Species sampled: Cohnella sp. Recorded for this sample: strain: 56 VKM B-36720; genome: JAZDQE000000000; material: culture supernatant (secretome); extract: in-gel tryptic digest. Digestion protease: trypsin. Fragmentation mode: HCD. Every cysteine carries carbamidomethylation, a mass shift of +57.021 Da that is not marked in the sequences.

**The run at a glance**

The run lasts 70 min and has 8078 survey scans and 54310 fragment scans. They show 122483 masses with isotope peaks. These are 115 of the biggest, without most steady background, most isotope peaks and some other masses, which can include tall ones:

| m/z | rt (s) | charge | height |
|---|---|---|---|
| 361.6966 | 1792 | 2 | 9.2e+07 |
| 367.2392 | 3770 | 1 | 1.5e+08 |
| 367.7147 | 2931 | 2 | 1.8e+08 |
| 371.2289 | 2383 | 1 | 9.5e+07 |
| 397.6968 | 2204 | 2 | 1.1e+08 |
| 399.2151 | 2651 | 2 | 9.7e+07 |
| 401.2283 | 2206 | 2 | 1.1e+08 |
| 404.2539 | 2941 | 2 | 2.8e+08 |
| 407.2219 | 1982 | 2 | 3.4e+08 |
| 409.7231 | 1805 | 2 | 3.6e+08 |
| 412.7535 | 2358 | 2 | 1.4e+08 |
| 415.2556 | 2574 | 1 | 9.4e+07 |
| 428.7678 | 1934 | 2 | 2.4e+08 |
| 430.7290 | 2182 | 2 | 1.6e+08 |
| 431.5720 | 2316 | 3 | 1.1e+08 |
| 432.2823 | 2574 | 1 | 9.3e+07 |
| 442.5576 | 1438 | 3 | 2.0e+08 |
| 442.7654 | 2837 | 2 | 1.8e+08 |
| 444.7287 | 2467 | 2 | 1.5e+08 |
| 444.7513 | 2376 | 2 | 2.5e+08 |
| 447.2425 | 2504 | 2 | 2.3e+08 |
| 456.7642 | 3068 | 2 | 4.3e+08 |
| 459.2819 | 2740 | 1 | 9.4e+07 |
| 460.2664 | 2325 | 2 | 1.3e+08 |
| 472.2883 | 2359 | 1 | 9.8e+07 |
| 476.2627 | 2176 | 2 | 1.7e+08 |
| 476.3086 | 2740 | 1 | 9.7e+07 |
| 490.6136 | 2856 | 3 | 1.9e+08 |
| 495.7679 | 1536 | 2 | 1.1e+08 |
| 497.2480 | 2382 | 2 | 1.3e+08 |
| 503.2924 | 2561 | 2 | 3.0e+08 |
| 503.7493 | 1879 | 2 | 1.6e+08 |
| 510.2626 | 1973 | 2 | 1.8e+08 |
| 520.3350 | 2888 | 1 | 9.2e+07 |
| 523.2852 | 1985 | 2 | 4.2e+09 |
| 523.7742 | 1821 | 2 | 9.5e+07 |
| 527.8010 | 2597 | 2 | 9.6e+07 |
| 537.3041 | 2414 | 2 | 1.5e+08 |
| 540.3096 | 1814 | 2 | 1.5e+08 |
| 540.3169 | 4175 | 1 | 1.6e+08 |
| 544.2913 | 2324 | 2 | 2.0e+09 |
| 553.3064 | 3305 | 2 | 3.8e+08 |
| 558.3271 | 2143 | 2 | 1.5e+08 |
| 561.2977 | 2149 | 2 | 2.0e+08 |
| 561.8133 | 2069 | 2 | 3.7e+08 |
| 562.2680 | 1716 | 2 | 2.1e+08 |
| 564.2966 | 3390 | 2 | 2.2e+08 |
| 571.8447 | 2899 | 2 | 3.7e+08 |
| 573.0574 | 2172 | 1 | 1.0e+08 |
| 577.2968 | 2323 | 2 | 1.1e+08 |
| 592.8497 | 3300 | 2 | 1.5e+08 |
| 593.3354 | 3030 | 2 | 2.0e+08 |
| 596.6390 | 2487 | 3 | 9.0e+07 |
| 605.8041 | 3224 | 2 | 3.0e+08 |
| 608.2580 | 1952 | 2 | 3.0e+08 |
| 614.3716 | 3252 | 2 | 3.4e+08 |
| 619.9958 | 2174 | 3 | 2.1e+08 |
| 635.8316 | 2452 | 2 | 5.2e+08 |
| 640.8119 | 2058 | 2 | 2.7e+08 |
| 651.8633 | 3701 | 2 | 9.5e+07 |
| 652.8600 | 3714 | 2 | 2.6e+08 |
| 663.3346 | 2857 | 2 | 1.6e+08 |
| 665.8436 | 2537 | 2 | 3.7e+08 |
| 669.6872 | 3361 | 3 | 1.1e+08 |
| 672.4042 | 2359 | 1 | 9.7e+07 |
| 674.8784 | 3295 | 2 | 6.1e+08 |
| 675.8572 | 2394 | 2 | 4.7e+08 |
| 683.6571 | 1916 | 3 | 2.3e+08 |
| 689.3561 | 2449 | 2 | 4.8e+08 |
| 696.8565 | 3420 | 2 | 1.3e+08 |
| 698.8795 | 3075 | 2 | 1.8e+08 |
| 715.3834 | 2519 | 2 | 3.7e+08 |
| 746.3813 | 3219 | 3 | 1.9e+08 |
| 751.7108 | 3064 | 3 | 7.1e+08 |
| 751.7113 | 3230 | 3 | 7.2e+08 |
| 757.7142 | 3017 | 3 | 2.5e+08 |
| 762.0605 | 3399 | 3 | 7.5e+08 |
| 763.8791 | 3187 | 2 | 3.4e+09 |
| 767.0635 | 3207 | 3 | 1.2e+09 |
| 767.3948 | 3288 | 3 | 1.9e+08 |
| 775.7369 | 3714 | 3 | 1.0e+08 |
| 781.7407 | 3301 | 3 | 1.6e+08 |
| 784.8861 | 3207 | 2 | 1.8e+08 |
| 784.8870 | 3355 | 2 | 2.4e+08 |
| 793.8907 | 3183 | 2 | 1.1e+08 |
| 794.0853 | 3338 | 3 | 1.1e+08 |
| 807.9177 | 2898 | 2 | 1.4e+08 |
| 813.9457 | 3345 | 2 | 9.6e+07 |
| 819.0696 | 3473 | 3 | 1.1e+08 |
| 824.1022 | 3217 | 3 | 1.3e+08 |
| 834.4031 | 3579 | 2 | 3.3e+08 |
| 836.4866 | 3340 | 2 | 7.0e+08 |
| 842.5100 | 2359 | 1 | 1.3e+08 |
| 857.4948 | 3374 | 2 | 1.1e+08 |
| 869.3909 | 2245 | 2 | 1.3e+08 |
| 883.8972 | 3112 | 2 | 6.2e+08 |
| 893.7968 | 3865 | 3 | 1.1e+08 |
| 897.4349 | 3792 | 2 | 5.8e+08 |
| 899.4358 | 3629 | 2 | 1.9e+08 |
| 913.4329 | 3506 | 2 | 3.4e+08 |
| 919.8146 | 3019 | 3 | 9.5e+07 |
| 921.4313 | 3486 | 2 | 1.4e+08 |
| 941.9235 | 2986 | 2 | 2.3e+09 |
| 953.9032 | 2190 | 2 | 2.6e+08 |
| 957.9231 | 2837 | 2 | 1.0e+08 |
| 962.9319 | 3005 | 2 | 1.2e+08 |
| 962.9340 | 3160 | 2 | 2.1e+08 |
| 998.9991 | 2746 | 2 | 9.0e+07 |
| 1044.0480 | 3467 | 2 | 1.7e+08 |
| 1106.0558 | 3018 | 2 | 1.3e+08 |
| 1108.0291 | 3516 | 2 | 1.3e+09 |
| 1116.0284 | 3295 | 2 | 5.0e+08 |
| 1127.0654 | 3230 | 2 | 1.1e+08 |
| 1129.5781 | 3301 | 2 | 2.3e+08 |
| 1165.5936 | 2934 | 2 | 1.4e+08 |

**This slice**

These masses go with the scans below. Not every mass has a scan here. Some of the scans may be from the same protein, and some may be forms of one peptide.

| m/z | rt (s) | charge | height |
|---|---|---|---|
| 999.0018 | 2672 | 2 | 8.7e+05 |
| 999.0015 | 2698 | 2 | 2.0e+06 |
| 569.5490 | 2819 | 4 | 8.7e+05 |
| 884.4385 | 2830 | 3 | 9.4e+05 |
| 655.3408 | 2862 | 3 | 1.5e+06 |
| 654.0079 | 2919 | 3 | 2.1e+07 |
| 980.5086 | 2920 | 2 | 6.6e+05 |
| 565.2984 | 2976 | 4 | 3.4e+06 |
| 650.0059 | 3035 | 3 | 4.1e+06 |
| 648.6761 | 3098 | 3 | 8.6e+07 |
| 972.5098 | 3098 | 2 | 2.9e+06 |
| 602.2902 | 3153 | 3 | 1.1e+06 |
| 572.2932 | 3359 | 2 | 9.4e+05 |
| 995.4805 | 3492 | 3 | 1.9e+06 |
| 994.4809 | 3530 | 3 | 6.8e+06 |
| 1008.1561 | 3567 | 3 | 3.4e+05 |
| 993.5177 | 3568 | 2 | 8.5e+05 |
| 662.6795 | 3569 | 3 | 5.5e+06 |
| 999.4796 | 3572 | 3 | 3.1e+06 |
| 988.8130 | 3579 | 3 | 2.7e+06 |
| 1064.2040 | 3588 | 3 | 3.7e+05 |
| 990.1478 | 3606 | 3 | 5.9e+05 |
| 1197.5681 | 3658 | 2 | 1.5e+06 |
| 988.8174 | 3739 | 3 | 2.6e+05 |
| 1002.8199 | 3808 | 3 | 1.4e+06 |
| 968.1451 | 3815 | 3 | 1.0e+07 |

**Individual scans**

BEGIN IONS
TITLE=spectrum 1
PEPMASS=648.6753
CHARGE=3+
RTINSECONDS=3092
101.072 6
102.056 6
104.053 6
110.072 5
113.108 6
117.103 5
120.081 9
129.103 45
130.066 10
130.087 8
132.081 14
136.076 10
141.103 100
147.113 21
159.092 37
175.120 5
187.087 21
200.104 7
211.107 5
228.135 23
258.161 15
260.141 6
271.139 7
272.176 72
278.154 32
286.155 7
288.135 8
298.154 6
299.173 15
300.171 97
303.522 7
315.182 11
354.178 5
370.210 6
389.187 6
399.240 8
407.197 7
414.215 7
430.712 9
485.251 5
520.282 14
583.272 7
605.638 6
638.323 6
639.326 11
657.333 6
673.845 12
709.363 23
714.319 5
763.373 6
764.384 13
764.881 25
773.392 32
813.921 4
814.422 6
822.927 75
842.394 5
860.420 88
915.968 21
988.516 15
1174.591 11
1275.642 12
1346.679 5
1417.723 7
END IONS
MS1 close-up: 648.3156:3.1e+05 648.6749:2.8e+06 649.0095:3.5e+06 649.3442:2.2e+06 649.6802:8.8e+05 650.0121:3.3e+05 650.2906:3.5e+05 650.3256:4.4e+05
Top hit: IWVQAATWKPGADIEMK
How sure: near certain
Marked peaks: 300.171 (b2), 860.420 (y8), 822.927 (y15^2+), 272.176 (a2), 129.103 (y1-H2O), 159.092 (imm. W), 278.154 (y2), 773.392 (y14^2+), 764.881 (y14-NH3^2+), 228.135 (internal VQ), 709.363 (y13^2+), 147.113 (y1), 915.968 (y16^2+), 299.173 (internal VQA), 258.161 (internal WV-CO), 988.516 (y9), 520.282 (y4), 764.384 (y14-H2O^2+), 1275.642 (y11), 673.845 (y12^2+), 315.182 (internal WK), 1174.591 (y10), 430.712 (y8^2+), 399.240 (b3), 130.087 (y1-NH3), 288.135 (internal TW), 1417.723 (y13), 286.155 (internal WV), 407.197 (y3), 583.272 (internal PGADIE), 414.215 (internal WVQ), 200.104 (internal QA), 271.139 (internal QAA), 101.072 (imm. Q), 102.056 (imm. E), 638.323 (y11^2+), 763.373 (y7), 104.053 (imm. M), 814.422 (y15-H2O^2+ isotope), 370.210 (internal VQAA), 389.187 (y3-H2O), 260.141 (internal TW-CO), 485.251 (internal WVQA), 1346.679 (y12), 813.921 (y15-H2O^2+)

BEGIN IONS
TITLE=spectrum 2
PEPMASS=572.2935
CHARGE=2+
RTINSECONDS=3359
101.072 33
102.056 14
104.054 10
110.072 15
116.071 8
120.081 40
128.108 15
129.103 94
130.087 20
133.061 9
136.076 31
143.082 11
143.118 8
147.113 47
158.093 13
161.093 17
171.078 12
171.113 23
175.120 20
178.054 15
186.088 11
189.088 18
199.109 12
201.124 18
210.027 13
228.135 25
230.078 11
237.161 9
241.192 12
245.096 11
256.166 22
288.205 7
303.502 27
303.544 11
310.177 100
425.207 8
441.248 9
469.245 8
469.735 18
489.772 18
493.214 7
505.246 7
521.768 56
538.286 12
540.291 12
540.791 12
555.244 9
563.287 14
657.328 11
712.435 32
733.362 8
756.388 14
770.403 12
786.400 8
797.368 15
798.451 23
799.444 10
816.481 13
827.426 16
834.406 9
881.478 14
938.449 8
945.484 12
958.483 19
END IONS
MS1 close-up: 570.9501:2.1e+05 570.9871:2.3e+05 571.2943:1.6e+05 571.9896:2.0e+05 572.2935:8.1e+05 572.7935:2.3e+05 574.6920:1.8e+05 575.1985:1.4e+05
Top hit: TPM(ox)FLLDYK
How sure: near certain
Marked peaks: 310.177 (y2), 129.103 (y1-H2O), 521.768 (y8^2+), 147.113 (y1), 120.081 (imm. F), 136.076 (imm. Y), 171.113 (a2), 798.451 (y6), 130.087 (y1-NH3), 489.772 (y8-CH4SO^2+), 881.478 (y7-CH4SO), 563.287 (precursor-H2O^2+), 540.791 (precursor-CH4SO^2+ isotope), 199.109 (b2), 538.286 (y4), 945.484 (y7), 540.291 (precursor-CH4SO^2+), 104.054 (imm. M), 834.406 (b7), 425.207 (y3), 733.362 (internal PM(ox)FLLD), 505.246 (internal PM(ox)FL), 493.214 (b4)

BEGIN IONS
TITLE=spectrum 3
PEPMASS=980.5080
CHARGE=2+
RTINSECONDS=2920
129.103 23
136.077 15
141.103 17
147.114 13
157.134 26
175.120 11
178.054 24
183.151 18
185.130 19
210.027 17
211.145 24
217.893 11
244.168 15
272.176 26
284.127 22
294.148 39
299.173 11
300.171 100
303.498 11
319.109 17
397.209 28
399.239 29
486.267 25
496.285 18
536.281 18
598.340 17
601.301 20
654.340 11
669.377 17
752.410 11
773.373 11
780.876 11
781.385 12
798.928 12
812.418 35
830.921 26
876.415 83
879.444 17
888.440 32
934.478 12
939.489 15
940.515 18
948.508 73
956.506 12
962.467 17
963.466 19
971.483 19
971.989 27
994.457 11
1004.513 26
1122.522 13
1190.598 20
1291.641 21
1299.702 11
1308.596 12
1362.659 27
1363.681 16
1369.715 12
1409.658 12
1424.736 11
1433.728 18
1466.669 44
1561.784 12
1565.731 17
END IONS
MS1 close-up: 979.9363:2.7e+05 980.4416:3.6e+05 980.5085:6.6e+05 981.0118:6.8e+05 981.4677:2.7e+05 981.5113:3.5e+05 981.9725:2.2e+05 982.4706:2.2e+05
Against scan 1, this peptide measures about 16.00 Da heavier. The peaks in common include scan 1's b2, b3 and y1. Shifted by that mass: scan 1's y2 to 294.148, y4 to 536.281, y8 to 876.415, y9 to 1004.513, y10 to 1190.598.
Top hit: IWVQAATWKPGADIEM(ox)K
How sure: near certain
Marked peaks: 300.171 (b2), 876.415 (y8), 948.508 (precursor-CH4SO^2+), 294.148 (y2), 812.418 (y8-CH4SO), 399.239 (b3), 971.989 (precursor-NH3^2+), 1362.659 (y12), 830.921 (y15^2+), 272.176 (a2), 1004.513 (y9), 129.103 (y1-H2O), 1291.641 (y11), 1190.598 (y10), 971.483 (precursor-H2O^2+), 940.515 (y9-CH4SO), 1433.728 (y13), 536.281 (y4), 598.340 (b5), 669.377 (b6), 939.489 (b8-NH3), 147.114 (y1), 1561.784 (y14), 781.385 (y14^2+), 956.506 (b8), 1369.715 (y13-CH4SO), 798.928 (y15-CH4SO^2+), 752.410 (b7-H2O), 1424.736 (b13), 299.173 (internal VQA)

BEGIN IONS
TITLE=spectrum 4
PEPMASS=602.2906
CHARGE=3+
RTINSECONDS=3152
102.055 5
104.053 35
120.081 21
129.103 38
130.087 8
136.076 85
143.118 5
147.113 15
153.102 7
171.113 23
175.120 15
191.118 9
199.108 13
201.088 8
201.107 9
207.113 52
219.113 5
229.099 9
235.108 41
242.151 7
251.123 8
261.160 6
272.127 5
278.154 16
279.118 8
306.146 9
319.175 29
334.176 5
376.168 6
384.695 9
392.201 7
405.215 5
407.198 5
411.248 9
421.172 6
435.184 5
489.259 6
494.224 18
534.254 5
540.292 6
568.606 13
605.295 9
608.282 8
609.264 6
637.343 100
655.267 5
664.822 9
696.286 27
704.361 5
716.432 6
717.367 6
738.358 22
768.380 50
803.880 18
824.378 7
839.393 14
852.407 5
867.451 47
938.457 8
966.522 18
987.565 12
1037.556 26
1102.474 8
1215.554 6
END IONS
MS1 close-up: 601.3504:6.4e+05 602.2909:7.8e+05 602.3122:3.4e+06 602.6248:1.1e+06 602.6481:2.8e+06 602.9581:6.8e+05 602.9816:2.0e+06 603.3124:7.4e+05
Relative to scan 2, the neutral mass is about 661.28 Da heavier. Recurring here: that scan's b2 and y1. Shifted by that mass, divided by the ion's charge: that scan's y8^2+ to 852.407 (y14^2+ here).
Top hit: TPMFLLDYKSSDEMK
How sure: near certain
Marked peaks: 136.076 (imm. Y), 129.103 (y1-H2O), 104.053 (imm. M), 696.286 (y6), 171.113 (a2), 738.358 (y12^2+), 120.081 (imm. F), 494.224 (y8^2+), 803.880 (y13^2+), 278.154 (y2), 147.113 (y1), 568.606 (y14^3+), 199.108 (b2), 664.822 (y11^2+), 130.087 (y1-NH3), 1102.474 (y9), 608.282 (y10^2+), 824.378 (y7), 392.201 (internal MFL), 376.168 (internal PMF), 717.367 (internal PMFLLD), 1215.554 (y10), 852.407 (y14^2+), 102.055 (imm. E), 407.198 (y3)

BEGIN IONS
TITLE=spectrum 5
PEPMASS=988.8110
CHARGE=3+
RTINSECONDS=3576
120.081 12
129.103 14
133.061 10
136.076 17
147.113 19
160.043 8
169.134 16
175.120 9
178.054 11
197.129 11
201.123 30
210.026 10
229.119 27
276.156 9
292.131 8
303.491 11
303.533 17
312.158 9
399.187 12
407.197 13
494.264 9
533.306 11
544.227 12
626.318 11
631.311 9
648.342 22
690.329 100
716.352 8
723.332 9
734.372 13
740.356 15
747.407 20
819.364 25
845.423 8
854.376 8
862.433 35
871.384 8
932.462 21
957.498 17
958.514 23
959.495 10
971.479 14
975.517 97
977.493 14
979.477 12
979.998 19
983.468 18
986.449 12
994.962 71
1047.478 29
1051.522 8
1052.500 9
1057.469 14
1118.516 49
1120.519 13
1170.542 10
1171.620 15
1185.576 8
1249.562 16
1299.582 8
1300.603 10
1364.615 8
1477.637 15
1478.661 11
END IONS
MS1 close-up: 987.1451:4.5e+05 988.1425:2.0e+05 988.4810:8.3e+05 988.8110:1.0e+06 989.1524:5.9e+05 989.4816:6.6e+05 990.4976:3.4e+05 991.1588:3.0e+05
Top hit: DIVDKYQIPIDSINTMADLEPWMEK
How sure: very likely
Marked peaks: 690.329 (y5), 975.517 (b8), 1118.516 (y9), 862.433 (b7), 201.123 (a2), 1047.478 (y8), 229.119 (b2), 932.462 (y7), 147.113 (y1), 957.498 (b8-H2O), 136.076 (imm. Y), 1249.562 (y10), 129.103 (y1-H2O), 407.197 (y3), 734.372 (b6), 544.227 (internal EPWM), 533.306 (internal KYQI), 959.495 (b17^2+), 276.156 (y2), 292.131 (internal YQ)

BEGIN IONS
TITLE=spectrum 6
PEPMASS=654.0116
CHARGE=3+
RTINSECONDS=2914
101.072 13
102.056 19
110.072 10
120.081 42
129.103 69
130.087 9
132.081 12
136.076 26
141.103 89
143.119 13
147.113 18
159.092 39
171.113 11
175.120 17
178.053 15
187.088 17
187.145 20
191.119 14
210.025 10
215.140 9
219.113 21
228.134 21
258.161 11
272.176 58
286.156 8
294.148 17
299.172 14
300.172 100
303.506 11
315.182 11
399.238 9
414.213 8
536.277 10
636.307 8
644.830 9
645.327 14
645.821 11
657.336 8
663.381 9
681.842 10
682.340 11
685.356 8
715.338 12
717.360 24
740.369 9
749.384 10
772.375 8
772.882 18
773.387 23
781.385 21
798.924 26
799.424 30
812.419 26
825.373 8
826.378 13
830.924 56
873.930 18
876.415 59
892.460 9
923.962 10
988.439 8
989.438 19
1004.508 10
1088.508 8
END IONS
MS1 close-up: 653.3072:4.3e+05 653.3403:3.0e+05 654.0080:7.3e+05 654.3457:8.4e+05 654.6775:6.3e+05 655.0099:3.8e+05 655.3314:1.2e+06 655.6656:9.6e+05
Same neutral mass as scan 3, at another charge and at about the same time. Shared peaks include that scan's b3, y1, y2, y4, y8, y9, y14^2+ and y15^2+.
Top hit: IWVQAATWKPGADIEM(ox)K
How sure: near certain
Marked peaks: 300.172 (b2), 129.103 (y1-H2O), 876.415 (y8), 272.176 (a2), 830.924 (y15^2+), 159.092 (imm. W), 799.424 (y15-CH4SO^2+ isotope), 798.924 (y15-CH4SO^2+), 812.419 (y8-CH4SO), 717.360 (y13^2+), 773.387 (y14-NH3^2+ isotope), 781.385 (y14^2+), 102.056 (imm. E), 147.113 (y1), 772.882 (y14-NH3^2+), 294.148 (y2), 299.172 (internal VQA), 101.072 (imm. Q), 682.340 (y12^2+ isotope), 1004.508 (y9), 681.842 (y12^2+), 536.277 (y4), 923.962 (y16^2+), 130.087 (y1-NH3), 399.238 (b3), 772.375 (y14-H2O^2+), 685.356 (y13-CH4SO^2+), 414.213 (internal WVQ)

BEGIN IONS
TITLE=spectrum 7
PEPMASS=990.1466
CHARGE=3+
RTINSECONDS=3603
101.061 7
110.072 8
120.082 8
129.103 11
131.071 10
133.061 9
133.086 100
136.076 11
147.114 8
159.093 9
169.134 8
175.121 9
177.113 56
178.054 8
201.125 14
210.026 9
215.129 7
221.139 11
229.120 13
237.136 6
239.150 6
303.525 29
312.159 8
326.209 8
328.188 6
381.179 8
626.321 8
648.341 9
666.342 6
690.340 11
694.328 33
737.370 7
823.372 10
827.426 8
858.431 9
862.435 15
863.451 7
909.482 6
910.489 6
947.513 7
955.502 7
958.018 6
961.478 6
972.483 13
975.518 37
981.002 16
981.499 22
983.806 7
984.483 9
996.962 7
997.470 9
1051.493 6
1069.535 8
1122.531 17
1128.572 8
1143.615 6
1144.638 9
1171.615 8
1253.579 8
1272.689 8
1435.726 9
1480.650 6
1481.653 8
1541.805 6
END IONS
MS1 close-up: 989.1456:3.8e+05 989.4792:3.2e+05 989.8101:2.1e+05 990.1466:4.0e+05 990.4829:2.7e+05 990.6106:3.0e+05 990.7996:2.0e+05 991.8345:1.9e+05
Top hit: DIVDKYQIPIDSINTMADLEPW(kyn)MEK
How sure: long shot
Marked peaks: 975.518 (b8), 694.328 (y5), 1122.531 (y9), 862.435 (b7), 201.125 (a2), 229.120 (b2), 136.076 (imm. Y), 129.103 (y1-H2O), 823.372 (y6), 159.093 (imm. W), 997.470 (y17^2+), 858.431 (b15^2+), 984.483 (precursor-NH3^3+), 1253.579 (y10), 147.114 (y1), 328.188 (b3), 1051.493 (y8)

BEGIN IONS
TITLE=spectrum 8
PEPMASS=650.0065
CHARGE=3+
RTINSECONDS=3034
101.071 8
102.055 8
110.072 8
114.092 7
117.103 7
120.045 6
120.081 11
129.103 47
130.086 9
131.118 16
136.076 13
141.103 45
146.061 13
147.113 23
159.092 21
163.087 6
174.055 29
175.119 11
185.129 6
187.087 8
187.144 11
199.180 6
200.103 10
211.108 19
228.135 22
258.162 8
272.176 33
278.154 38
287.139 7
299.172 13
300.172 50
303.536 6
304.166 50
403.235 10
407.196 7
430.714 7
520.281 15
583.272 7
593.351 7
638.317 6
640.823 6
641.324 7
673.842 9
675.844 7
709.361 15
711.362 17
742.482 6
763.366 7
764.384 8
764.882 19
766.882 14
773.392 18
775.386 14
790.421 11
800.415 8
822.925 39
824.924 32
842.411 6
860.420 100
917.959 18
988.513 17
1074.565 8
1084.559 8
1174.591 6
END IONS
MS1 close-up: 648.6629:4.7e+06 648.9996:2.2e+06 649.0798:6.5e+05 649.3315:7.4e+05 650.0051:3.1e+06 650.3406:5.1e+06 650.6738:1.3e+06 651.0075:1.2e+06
Against scan 1, this peptide measures about 3.99 Da heavier. Recurring here: that scan's y8, y8^2+, y9, y10, y12^2+, y13^2+, y14^2+ and y15^2+. Shifted by that mass, divided by the ion's charge: that scan's b2 to 304.166, b3 to 403.235, y16^2+ to 917.959.
Top hit: IW(kyn)VQAATWKPGADIEMK
How sure: very likely
Marked peaks: 860.420 (y8), 304.166 (b2), 129.103 (y1-H2O), 822.925 (y15^2+), 278.154 (y2), 147.113 (y1), 228.135 (internal VQ), 159.092 (imm. W), 764.882 (y14-NH3^2+), 917.959 (y16^2+), 773.392 (y14^2+), 988.513 (y9), 520.281 (y4), 709.361 (y13^2+), 299.172 (internal VQA), 403.235 (b3), 200.103 (internal QA), 130.086 (y1-NH3), 673.842 (y12^2+), 764.384 (y14-H2O^2+), 101.071 (imm. Q), 102.055 (imm. E), 763.366 (y7), 430.714 (y8^2+), 407.196 (y3), 583.272 (internal PGADIE), 1174.591 (y10), 842.411 (y8-H2O)

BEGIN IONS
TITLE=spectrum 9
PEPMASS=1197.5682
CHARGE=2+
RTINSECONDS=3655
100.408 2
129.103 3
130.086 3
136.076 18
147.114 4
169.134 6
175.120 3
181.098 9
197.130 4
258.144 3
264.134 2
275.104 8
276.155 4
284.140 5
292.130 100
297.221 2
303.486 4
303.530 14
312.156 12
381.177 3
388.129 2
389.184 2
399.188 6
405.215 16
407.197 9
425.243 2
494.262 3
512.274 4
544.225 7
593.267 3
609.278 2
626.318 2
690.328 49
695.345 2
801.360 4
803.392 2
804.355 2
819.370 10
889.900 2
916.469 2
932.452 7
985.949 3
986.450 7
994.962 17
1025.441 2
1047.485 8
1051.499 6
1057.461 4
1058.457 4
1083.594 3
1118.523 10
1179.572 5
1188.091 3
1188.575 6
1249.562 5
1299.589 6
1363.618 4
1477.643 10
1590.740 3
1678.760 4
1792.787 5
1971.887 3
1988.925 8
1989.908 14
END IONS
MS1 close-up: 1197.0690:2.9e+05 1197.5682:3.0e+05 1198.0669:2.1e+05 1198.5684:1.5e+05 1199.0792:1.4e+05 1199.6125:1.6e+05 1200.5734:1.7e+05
Relative to scan 5, this peptide measures about 570.29 Da lighter. The peaks in common include scan 5's y1, y2, y3, y5, y7, y8, y9 and y10.
Top hit: YQIPIDSINTMADLEPWMEK
How sure: very likely
Marked peaks: 292.130 (b2), 690.328 (y5), 136.076 (imm. Y), 405.215 (b3), 1118.523 (y9), 819.370 (y6), 407.197 (y3), 275.104 (b2-NH3), 1047.485 (y8), 544.225 (internal EPWM), 932.452 (y7), 1188.575 (precursor-H2O^2+), 1249.562 (y10), 284.140 (internal PW), 147.114 (y1), 276.155 (y2), 801.360 (y6-H2O), 129.103 (y1-H2O), 258.144 (y2-H2O), 130.086 (y1-NH3), 264.134 (a2), 389.184 (y3-H2O)

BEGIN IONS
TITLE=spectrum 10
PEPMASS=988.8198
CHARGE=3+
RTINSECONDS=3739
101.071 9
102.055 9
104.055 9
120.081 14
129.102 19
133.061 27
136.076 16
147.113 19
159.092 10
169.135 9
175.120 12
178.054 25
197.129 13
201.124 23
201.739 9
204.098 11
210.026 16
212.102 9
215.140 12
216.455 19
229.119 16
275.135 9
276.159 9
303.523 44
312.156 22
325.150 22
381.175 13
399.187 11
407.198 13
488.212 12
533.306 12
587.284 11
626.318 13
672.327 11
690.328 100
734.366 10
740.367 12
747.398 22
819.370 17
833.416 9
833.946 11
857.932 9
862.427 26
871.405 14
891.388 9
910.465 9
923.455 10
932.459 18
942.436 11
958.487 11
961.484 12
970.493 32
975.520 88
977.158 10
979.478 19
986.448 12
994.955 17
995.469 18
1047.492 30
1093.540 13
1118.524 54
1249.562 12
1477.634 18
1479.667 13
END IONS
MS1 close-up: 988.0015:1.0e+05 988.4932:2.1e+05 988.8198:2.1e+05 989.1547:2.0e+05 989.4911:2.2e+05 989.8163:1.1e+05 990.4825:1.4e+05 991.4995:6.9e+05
The same precursor as scan 5, but 3 min later. The peaks in common include scan 5's y1, y2, y3, y5, y7, y8, y9 and y10.
Top hit: DIVDKYQIPIDSINTMADLEPWMEK
How sure: near certain
Marked peaks: 690.328 (y5), 975.520 (b8), 1118.524 (y9), 1047.492 (y8), 862.427 (b7), 201.124 (a2), 129.102 (y1-H2O), 147.113 (y1), 932.459 (y7), 995.469 (y17^2+), 819.370 (y6), 229.119 (b2), 136.076 (imm. Y), 407.198 (y3), 1249.562 (y10), 533.306 (internal KYQI), 958.487 (b8-NH3), 672.327 (y5-H2O), 204.098 (y3^2+), 159.092 (imm. W), 734.366 (b6), 101.071 (imm. Q), 104.055 (imm. M), 102.055 (imm. E), 276.159 (y2)

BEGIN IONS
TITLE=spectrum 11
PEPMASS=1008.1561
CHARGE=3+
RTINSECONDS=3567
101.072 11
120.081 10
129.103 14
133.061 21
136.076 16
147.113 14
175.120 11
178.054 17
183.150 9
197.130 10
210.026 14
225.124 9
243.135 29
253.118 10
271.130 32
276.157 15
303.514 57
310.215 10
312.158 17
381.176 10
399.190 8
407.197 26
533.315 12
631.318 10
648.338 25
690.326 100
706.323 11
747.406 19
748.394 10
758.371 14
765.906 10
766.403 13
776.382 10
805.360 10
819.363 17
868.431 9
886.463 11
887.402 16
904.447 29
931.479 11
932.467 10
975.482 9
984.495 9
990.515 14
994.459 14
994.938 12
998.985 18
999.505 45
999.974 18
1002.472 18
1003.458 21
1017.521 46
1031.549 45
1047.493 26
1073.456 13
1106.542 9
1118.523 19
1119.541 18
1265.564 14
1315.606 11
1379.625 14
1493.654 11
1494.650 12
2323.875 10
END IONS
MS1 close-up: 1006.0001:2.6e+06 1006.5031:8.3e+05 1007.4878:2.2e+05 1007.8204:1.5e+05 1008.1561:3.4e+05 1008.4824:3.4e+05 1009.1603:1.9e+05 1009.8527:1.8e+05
Against scan 10, the neutral mass is about 58.01 Da heavier. The peaks in common include scan 10's y1, y2, y3, y5, y6, y7, y8 and y9.
Top hit: (ac)-DIVDKYQIPIDSINTM(ox)ADLEPWMEK
How sure: very likely
Marked peaks: 690.326 (y5), 1017.521 (b8), 999.505 (b8-H2O), 271.130 (b2), 904.447 (b7), 243.135 (a2), 1047.493 (y8), 407.197 (y3), 1003.458 (y17^2+), 1118.523 (y9), 1002.472 (precursor-NH3^3+), 819.363 (y6), 887.402 (b7-NH3), 136.076 (imm. Y), 276.157 (y2), 1265.564 (y10), 129.103 (y1-H2O), 758.371 (b6-H2O), 994.459 (y17-H2O^2+), 147.113 (y1), 994.938 (y17-NH3^2+), 101.072 (imm. Q), 253.118 (b2-H2O), 932.467 (y7), 776.382 (b6), 748.394 (a6)

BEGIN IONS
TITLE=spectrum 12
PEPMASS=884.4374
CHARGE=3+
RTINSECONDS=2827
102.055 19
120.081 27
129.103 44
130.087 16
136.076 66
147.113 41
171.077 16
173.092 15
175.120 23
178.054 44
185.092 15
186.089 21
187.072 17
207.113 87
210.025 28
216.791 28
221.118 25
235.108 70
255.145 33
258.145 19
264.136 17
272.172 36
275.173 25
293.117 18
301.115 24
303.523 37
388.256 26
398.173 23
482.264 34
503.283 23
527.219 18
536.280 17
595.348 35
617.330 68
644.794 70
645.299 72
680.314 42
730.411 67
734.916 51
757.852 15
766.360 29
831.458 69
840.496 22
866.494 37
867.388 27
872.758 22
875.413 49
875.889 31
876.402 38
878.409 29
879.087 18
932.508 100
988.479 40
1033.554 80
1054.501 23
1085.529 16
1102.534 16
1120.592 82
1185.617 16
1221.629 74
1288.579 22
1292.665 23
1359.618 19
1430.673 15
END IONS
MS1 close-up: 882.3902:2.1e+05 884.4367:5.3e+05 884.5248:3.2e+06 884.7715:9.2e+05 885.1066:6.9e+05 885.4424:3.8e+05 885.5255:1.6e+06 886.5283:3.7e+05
Top hit: no peptide assigned

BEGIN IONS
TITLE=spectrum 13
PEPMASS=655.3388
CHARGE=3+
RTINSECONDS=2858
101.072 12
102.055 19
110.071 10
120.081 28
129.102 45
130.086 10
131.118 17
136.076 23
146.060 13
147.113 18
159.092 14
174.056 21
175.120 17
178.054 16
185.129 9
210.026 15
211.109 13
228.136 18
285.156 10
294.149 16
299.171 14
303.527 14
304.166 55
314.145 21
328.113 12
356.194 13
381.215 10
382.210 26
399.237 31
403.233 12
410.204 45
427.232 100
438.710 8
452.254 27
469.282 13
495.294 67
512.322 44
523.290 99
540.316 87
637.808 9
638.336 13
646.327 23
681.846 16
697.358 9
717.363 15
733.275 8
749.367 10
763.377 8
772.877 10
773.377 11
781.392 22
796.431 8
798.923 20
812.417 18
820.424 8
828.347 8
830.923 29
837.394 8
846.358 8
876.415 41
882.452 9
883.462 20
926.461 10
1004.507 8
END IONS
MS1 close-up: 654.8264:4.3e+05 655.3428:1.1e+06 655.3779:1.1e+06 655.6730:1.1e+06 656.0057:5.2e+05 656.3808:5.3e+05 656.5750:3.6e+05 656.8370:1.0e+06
Compared with scan 6, this peptide measures about 3.98 Da heavier. Shared peaks include scan 6's y1, y2, y8, y9, y12^2+, y13^2+, y14^2+ and y15^2+.
Top hit: IW(kyn)VQAATWKPGADIEM(ox)K
How sure: very likely
Runners-up: IW(kyn)VQAATWKP(ox)GADIEMK - long shot
Positional isomers that this scan does not fully resolve.
Marked peaks under the best match: 304.166 (b2), 129.102 (y1-H2O), 876.415 (y8), 830.923 (y15^2+), 646.327 (y11^2+), 781.392 (y14^2+), 798.923 (y15-CH4SO^2+), 102.055 (imm. E), 812.417 (y8-CH4SO), 147.113 (y1), 294.149 (y2), 681.846 (y12^2+), 717.363 (y13^2+), 159.092 (imm. W), 299.171 (internal VQA), 101.072 (imm. Q), 403.233 (b3), 773.377 (y14-NH3^2+ isotope), 772.877 (y14-NH3^2+), 130.086 (y1-NH3), 637.808 (y11-NH3^2+), 1004.507 (y9), 438.710 (y8^2+)

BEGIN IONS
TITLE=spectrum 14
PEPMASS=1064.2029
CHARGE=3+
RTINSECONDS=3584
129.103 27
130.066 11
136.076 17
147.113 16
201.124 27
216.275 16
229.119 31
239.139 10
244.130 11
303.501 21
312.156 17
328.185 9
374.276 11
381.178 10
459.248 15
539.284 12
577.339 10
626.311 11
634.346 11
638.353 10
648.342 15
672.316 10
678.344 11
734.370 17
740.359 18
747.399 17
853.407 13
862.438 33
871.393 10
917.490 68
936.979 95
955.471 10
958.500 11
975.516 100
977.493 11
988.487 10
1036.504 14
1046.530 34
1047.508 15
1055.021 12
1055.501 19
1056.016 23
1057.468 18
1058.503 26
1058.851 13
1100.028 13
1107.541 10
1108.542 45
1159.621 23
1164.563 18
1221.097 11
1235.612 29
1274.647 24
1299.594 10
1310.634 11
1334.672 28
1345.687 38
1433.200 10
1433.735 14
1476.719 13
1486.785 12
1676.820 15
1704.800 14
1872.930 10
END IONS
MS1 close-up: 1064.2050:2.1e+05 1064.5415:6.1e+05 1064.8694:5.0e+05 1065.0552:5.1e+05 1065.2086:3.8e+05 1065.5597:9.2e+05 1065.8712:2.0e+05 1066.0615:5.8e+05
Top hit: DIVDKYQIPIDSIN(-nh3)TM(ox)ADLEPWMEKVK
How sure: toss-up
Runners-up: DIVDKYQIP(ox)IDSIN(-nh3)TMADLEPWMEKVK - long shot
Positional isomers that this scan does not fully resolve.
Marked peaks under the best match: 975.516 (b8), 917.490 (y7), 1108.542 (y19^2+), 1345.687 (y11), 1046.530 (y8), 862.438 (b7), 229.119 (b2), 201.124 (a2), 129.103 (y1-H2O), 1058.503 (precursor-NH3^3+), 1274.647 (y10), 1159.621 (y9), 312.156 (internal IN(-nh3)T), 734.370 (b6), 136.076 (imm. Y), 147.113 (y1), 459.248 (y7^2+), 1100.028 (y19-NH3^2+), 1310.634 (y22^2+), 958.500 (b8-NH3), 244.130 (internal DK), 374.276 (y3), 672.316 (internal PWMEK), 328.185 (b3)

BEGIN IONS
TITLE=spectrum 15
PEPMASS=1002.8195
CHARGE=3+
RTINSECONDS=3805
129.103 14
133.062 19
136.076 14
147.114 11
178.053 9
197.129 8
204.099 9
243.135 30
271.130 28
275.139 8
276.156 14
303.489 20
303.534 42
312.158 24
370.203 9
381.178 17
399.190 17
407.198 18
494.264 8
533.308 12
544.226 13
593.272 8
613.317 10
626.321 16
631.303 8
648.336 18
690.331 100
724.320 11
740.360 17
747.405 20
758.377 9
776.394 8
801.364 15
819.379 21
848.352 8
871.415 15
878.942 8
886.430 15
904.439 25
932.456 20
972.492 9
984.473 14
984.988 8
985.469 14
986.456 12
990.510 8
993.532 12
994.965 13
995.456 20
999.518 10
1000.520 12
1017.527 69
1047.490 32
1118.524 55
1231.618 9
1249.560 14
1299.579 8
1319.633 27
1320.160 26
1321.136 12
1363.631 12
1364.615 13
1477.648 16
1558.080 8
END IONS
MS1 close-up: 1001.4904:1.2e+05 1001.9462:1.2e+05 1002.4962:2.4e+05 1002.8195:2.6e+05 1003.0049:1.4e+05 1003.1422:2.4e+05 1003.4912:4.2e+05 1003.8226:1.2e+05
Against scan 11, the neutral mass is about 16.01 Da lighter. Recurring here: scan 11's y1, y2, y3, y5, y6, y7, y8 and y9. Moved by the same mass, divided by the ion's charge: that scan's y10 to 1249.560, y17^2+ to 995.456.
Top hit: (ac)-DIVDKYQIPIDSINTMADLEPWMEK
How sure: very likely
Marked peaks: 690.331 (y5), 1017.527 (b8), 1118.524 (y9), 1047.490 (y8), 243.135 (a2), 271.130 (b2), 904.439 (b7), 819.379 (y6), 995.456 (y17^2+), 932.456 (y7), 407.198 (y3), 886.430 (b7-H2O), 801.364 (y6-H2O), 129.103 (y1-H2O), 136.076 (imm. Y), 1249.560 (y10), 276.156 (y2), 544.226 (internal EPWM), 533.308 (internal KYQI), 986.456 (y17-H2O^2+), 1000.520 (b8-H2O isotope), 147.114 (y1), 724.320 (y12-NH3^2+), 613.317 (b5), 999.518 (b8-H2O), 758.377 (b6-H2O), 370.203 (b3), 204.099 (y3^2+), 776.394 (b6), 593.272 (y4)

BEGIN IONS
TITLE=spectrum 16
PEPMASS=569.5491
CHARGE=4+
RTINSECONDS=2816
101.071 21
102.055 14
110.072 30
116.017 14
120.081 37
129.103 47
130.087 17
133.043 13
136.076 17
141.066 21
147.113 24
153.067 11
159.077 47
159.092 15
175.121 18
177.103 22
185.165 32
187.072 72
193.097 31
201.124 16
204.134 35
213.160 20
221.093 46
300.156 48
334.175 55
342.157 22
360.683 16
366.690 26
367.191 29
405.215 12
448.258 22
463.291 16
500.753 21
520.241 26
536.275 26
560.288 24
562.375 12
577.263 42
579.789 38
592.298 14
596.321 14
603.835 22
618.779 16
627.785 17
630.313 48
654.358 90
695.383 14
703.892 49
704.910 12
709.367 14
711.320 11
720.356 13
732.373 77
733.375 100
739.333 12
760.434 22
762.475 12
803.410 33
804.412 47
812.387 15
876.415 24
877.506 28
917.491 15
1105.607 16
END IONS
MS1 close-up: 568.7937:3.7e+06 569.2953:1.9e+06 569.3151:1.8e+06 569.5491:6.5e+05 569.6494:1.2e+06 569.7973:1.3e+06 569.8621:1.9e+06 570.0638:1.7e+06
Top hit: EGKIWVQAATWKPGADIEM(ox)K selected as M+1
How sure: toss-up
Marked peaks: 187.072 (b2), 129.103 (y1-H2O), 159.077 (a2), 536.275 (y4), 876.415 (y8), 147.113 (y1), 101.071 (imm. Q), 130.087 (y1-NH3), 917.491 (b17-H2O^2+), 159.092 (imm. W), 596.321 (b5-H2O), 102.055 (a1), 695.383 (b6-H2O)

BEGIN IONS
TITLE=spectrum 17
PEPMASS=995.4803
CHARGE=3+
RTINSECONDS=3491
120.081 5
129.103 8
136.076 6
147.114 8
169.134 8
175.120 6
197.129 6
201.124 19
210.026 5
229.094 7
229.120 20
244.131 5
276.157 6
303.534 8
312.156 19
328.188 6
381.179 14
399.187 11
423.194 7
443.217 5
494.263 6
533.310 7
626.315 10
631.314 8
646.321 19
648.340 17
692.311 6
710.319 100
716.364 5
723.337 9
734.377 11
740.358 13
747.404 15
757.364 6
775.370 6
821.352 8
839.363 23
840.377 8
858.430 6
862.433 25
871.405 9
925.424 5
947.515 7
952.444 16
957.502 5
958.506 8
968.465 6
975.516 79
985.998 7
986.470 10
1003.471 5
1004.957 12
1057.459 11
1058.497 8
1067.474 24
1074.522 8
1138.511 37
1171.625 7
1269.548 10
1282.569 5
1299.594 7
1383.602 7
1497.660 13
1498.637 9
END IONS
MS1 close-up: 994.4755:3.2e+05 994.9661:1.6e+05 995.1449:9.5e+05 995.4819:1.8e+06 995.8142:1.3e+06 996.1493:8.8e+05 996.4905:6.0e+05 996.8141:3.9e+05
Compared with scan 10, this peptide measures about 19.98 Da heavier. Shared peaks include that scan's b2, b6, b7, b8, y1 and y2. Shifted by that mass: scan 10's y5 to 710.319, y6 to 839.363, y7 to 952.444, y8 to 1067.474, y9 to 1138.511.
Top hit: DIVDKYQIPIDSINTMADLEPW(kyn)M(ox)EK
How sure: very likely
Marked peaks: 710.319 (y5), 975.516 (b8), 1138.511 (y9), 862.433 (b7), 1067.474 (y8), 839.363 (y6), 229.120 (b2), 646.321 (y5-CH4SO), 201.124 (a2), 952.444 (y7), 734.377 (b6), 1269.548 (y10), 821.352 (y6-H2O), 147.114 (y1), 129.103 (y1-H2O), 958.506 (b8-NH3), 533.310 (internal KYQI), 423.194 (y3), 276.157 (y2), 692.311 (y5-H2O), 328.188 (b3), 136.076 (imm. Y), 244.131 (internal DK), 443.217 (b4), 957.502 (b8-H2O), 716.364 (b6-H2O), 1003.471 (y8-CH4SO)

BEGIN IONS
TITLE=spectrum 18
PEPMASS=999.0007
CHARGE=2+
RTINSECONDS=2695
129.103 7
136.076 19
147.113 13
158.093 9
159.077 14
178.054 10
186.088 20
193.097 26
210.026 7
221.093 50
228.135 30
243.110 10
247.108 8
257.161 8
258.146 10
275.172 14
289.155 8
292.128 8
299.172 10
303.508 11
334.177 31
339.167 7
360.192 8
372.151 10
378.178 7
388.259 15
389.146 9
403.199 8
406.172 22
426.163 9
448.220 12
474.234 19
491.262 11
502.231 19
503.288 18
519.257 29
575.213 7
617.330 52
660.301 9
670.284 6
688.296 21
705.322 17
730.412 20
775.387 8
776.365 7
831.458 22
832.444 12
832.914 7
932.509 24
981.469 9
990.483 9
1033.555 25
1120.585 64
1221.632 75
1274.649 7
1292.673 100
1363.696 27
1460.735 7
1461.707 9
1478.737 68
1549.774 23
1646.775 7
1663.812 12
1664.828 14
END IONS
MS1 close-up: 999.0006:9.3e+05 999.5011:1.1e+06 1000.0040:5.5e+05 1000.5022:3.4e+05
Top hit: unknown

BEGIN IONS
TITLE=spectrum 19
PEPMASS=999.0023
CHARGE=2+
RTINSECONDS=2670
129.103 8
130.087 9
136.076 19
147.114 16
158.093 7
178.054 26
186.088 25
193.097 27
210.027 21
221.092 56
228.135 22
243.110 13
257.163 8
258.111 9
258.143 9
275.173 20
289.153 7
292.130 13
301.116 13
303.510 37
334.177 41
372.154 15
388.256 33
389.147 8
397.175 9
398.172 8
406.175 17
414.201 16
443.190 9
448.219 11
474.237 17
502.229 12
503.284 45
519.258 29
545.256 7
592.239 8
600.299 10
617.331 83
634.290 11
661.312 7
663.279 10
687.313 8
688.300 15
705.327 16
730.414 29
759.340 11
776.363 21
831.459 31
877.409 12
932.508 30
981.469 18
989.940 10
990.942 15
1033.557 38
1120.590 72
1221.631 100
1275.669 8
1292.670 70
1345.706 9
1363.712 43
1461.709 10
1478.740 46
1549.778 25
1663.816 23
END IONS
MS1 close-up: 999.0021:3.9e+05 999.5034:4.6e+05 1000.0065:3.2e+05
Top hit: no peptide assigned

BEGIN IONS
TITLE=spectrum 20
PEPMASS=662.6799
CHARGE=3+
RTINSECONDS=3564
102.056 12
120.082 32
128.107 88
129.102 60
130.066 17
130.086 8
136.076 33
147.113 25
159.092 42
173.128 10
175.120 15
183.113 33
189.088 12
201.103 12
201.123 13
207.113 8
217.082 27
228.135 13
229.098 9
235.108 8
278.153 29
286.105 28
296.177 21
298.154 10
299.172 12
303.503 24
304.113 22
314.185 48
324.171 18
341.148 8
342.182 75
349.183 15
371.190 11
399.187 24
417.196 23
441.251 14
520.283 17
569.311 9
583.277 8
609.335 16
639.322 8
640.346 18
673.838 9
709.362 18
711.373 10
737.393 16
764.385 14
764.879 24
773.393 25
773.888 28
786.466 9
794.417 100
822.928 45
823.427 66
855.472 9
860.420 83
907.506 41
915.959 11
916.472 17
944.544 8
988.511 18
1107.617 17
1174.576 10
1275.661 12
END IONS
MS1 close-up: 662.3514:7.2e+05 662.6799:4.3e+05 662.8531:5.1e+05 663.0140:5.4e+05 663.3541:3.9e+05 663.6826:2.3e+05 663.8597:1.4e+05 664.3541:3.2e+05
Relative to scan 1, this peptide measures about 42.01 Da heavier. Shared peaks include that scan's y9, y10, y11, y12^2+, y13^2+, y14^2+, y15^2+ and y16^2+. Moved by the same mass: scan 1's b2 to 342.182, b3 to 441.251.
Top hit: (ac)-IWVQAATWKPGADIEMK
How sure: very likely
Marked peaks: 794.417 (b7-H2O), 128.107 (a1), 860.420 (y8), 342.182 (b2), 823.427 (y15^2+ isotope), 129.102 (y1-H2O), 314.185 (a2), 822.928 (y15^2+), 159.092 (imm. W), 278.153 (y2), 773.888 (y14^2+ isotope), 147.113 (y1), 773.393 (y14^2+), 764.879 (y14-NH3^2+), 709.362 (y13^2+), 324.171 (b2-H2O), 640.346 (b5), 988.511 (y9), 520.283 (y4), 441.251 (b3), 764.385 (y14-H2O^2+), 228.135 (internal VQ), 299.172 (internal VQA), 102.056 (imm. E), 1275.661 (y11), 915.959 (y16^2+), 711.373 (b6), 1174.576 (y10), 673.838 (y12^2+), 569.311 (b4), 583.277 (internal PGADIE), 130.086 (y1-NH3), 341.148 (internal PGAD)

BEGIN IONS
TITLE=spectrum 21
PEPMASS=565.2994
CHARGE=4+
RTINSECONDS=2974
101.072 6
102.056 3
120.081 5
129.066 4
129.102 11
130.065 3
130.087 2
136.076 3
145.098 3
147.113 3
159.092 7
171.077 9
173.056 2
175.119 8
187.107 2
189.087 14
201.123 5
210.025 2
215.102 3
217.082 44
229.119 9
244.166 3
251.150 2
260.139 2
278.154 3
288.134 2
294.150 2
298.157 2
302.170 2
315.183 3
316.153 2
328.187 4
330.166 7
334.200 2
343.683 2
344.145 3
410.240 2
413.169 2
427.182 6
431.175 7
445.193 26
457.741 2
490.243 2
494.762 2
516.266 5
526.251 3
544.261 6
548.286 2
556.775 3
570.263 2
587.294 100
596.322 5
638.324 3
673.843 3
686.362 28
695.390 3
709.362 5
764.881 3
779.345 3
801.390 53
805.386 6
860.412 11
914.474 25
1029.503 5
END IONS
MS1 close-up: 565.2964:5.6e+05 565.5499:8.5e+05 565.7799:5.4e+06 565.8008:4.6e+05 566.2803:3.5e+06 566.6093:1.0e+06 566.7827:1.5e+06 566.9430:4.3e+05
Compared with scan 1, this peptide measures about 314.16 Da heavier. The peaks in common include that scan's y1, y2, y8, y11^2+, y12^2+ and y13^2+.
Top hit: EGKIWVQAATWKPGADIEMK
How sure: very likely
Marked peaks: 860.412 (y8), 129.102 (y1-H2O), 159.092 (imm. W), 101.072 (imm. Q), 709.362 (y13^2+), 596.322 (b5-H2O), 695.390 (b6-H2O), 673.843 (y12^2+), 278.154 (y2), 102.056 (a1), 147.113 (y1), 764.881 (y14-NH3^2+), 638.324 (y11^2+), 130.087 (y1-NH3), 410.240 (b4-H2O), 494.762 (y9^2+)

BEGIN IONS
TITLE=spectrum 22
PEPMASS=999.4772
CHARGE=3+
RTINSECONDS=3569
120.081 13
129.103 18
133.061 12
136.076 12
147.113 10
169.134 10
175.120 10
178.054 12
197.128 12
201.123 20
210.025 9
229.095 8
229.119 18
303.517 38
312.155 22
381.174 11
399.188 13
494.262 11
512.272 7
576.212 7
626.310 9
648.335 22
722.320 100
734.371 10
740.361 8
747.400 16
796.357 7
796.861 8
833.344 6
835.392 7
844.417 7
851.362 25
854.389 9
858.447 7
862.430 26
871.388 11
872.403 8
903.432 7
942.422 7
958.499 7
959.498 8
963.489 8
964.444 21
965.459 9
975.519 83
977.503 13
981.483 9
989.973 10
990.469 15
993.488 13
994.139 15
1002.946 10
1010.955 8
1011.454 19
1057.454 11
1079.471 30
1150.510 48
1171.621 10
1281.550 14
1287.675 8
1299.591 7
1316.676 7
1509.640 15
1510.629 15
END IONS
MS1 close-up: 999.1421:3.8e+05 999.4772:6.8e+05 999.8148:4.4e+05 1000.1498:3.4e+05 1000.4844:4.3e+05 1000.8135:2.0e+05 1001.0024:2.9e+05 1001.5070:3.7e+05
Top hit: DIVDKYQIPIDSINTMADLEPW(diox)MEK
How sure: long shot
Runners-up: DIVDKYQIPIDSINTMADLEPWM(diox)EK - long shot
Positional isomers that this scan does not fully resolve.
Marked peaks under the best match: 722.320 (y5), 975.519 (b8), 1150.510 (y9), 1079.471 (y8), 862.430 (b7), 851.362 (y6), 964.444 (y7), 201.123 (a2), 1011.454 (y17^2+), 229.119 (b2), 129.103 (y1-H2O), 1281.550 (y10), 993.488 (precursor-H2O^3+), 136.076 (imm. Y), 1002.946 (y17-NH3^2+), 147.113 (y1), 734.371 (b6), 959.498 (b8-NH3 isotope), 796.861 (y13-NH3^2+), 576.212 (internal EPW(diox)M), 844.417 (b7-H2O), 858.447 (b15^2+), 958.499 (b8-NH3), 796.357 (y13-H2O^2+), 833.344 (y6-H2O)

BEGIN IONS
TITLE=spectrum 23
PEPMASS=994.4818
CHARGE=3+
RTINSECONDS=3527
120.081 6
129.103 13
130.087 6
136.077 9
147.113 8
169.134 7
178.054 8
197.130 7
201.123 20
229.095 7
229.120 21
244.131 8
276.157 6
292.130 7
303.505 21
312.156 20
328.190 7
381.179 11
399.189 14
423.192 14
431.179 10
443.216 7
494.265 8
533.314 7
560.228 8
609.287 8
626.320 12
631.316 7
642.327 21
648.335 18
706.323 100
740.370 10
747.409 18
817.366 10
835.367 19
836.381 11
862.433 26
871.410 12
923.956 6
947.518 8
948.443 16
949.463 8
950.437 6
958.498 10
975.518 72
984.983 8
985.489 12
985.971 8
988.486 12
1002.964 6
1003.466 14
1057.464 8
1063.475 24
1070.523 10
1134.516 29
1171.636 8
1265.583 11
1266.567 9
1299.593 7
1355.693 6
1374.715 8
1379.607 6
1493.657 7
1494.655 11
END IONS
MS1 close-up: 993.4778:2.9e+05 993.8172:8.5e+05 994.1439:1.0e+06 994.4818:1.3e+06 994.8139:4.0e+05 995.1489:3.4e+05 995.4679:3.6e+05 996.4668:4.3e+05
Top hit: DIVDKYQIPIDSINTMADLEPWM(ox)EK selected as M+1
How sure: very likely
Runners-up: DIVDKYQIPIDSIN(deam)TMADLEPWM(ox)EK - long shot
Deamidation and a 13C precursor both add about 1 Da.
Marked peaks under the best match: 706.323 (y5), 975.518 (b8), 1134.516 (y9), 862.433 (b7), 1063.475 (y8), 229.120 (b2), 642.327 (b11-NH3^2+), 201.123 (a2), 835.367 (y6), 948.443 (y7), 1003.466 (y17^2+), 423.192 (y3), 129.103 (y1-H2O), 988.486 (precursor-NH3^3+), 958.498 (b8-NH3), 1070.523 (y9-CH4SO), 817.366 (y6-H2O), 431.179 (internal PWM(ox)), 136.077 (imm. Y), 947.518 (a8), 147.113 (y1), 244.131 (internal DK), 443.216 (b4), 328.190 (b3), 292.130 (internal YQ), 130.087 (y1-NH3), 276.157 (y2), 923.956 (b16^2+)

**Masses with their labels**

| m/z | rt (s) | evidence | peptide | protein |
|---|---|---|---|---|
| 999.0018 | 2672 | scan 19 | unknown | - |
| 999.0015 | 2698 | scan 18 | unknown | - |
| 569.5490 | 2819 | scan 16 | EGKIWVQAATWKPGADIEM(ox)K selected as M+1 (uncertain) | ABC transporter substrate-binding protein (A0ABT6TMN1), if the peptide is right |
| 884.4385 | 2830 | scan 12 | unknown | - |
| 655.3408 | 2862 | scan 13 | IW(kyn)VQAATWKPGADIEM(ox)K (site uncertain) | ABC transporter substrate-binding protein (A0ABT6TMN1) |
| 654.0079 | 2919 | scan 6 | IWVQAATWKPGADIEM(ox)K | ABC transporter substrate-binding protein (A0ABT6TMN1) |
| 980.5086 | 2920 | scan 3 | IWVQAATWKPGADIEM(ox)K | ABC transporter substrate-binding protein (A0ABT6TMN1) |
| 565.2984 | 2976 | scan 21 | EGKIWVQAATWKPGADIEMK | ABC transporter substrate-binding protein (A0ABT6TMN1) |
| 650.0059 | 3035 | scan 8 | IW(kyn)VQAATWKPGADIEMK | ABC transporter substrate-binding protein (A0ABT6TMN1) |
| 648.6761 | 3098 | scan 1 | IWVQAATWKPGADIEMK | ABC transporter substrate-binding protein (A0ABT6TMN1) |
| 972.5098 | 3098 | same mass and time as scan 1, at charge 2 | IWVQAATWKPGADIEMK | ABC transporter substrate-binding protein (A0ABT6TMN1) |
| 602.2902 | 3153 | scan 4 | TPMFLLDYKSSDEMK | ABC transporter substrate-binding protein (A0ABT6TMN1) |
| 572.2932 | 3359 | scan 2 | TPM(ox)FLLDYK | ABC transporter substrate-binding protein (A0ABT6TMN1) |
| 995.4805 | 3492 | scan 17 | DIVDKYQIPIDSINTMADLEPW(kyn)M(ox)EK | ABC transporter substrate-binding protein (A0ABT6TMN1) |
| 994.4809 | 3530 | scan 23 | DIVDKYQIPIDSINTMADLEPWM(ox)EK selected as M+1 | ABC transporter substrate-binding protein (A0ABT6TMN1) |
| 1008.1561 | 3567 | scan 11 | (ac)-DIVDKYQIPIDSINTM(ox)ADLEPWMEK | ABC transporter substrate-binding protein (A0ABT6TMN1) |
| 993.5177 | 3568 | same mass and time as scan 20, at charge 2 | (ac)-IWVQAATWKPGADIEMK | ABC transporter substrate-binding protein (A0ABT6TMN1) |
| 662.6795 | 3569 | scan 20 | (ac)-IWVQAATWKPGADIEMK | ABC transporter substrate-binding protein (A0ABT6TMN1) |
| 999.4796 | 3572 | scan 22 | DIVDKYQIPIDSINTMADLEPW(diox)MEK (only a guess) | ABC transporter substrate-binding protein (A0ABT6TMN1), if the peptide is right |
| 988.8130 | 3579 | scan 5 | DIVDKYQIPIDSINTMADLEPWMEK | ABC transporter substrate-binding protein (A0ABT6TMN1) |
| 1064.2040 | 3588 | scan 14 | DIVDKYQIPIDSIN(-nh3)TM(ox)ADLEPWMEKVK (only a guess) | ABC transporter substrate-binding protein (A0ABT6TMN1), if the peptide is right |
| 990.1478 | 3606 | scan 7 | DIVDKYQIPIDSINTMADLEPW(kyn)MEK (only a guess) | ABC transporter substrate-binding protein (A0ABT6TMN1), if the peptide is right |
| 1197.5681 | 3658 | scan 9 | YQIPIDSINTMADLEPWMEK | ABC transporter substrate-binding protein (A0ABT6TMN1) |
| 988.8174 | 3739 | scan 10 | DIVDKYQIPIDSINTMADLEPWMEK | ABC transporter substrate-binding protein (A0ABT6TMN1) |
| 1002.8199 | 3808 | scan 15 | (ac)-DIVDKYQIPIDSINTMADLEPWMEK | ABC transporter substrate-binding protein (A0ABT6TMN1) |
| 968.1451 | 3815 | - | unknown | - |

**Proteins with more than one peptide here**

- Scans 1, 2, 3, 4, 5, 6, 8, 9, 10, 11, 13, 15, 17, 20, 21 and 23: 6 peptides of ABC transporter substrate-binding protein (KB449_19570, A0ABT6TMN1, Cohnella hashimotonis). These scans cover residues 198-222, 265-279 and 325-344 of its 538 residues. Scans 7, 14, 16 and 22 may belong here too.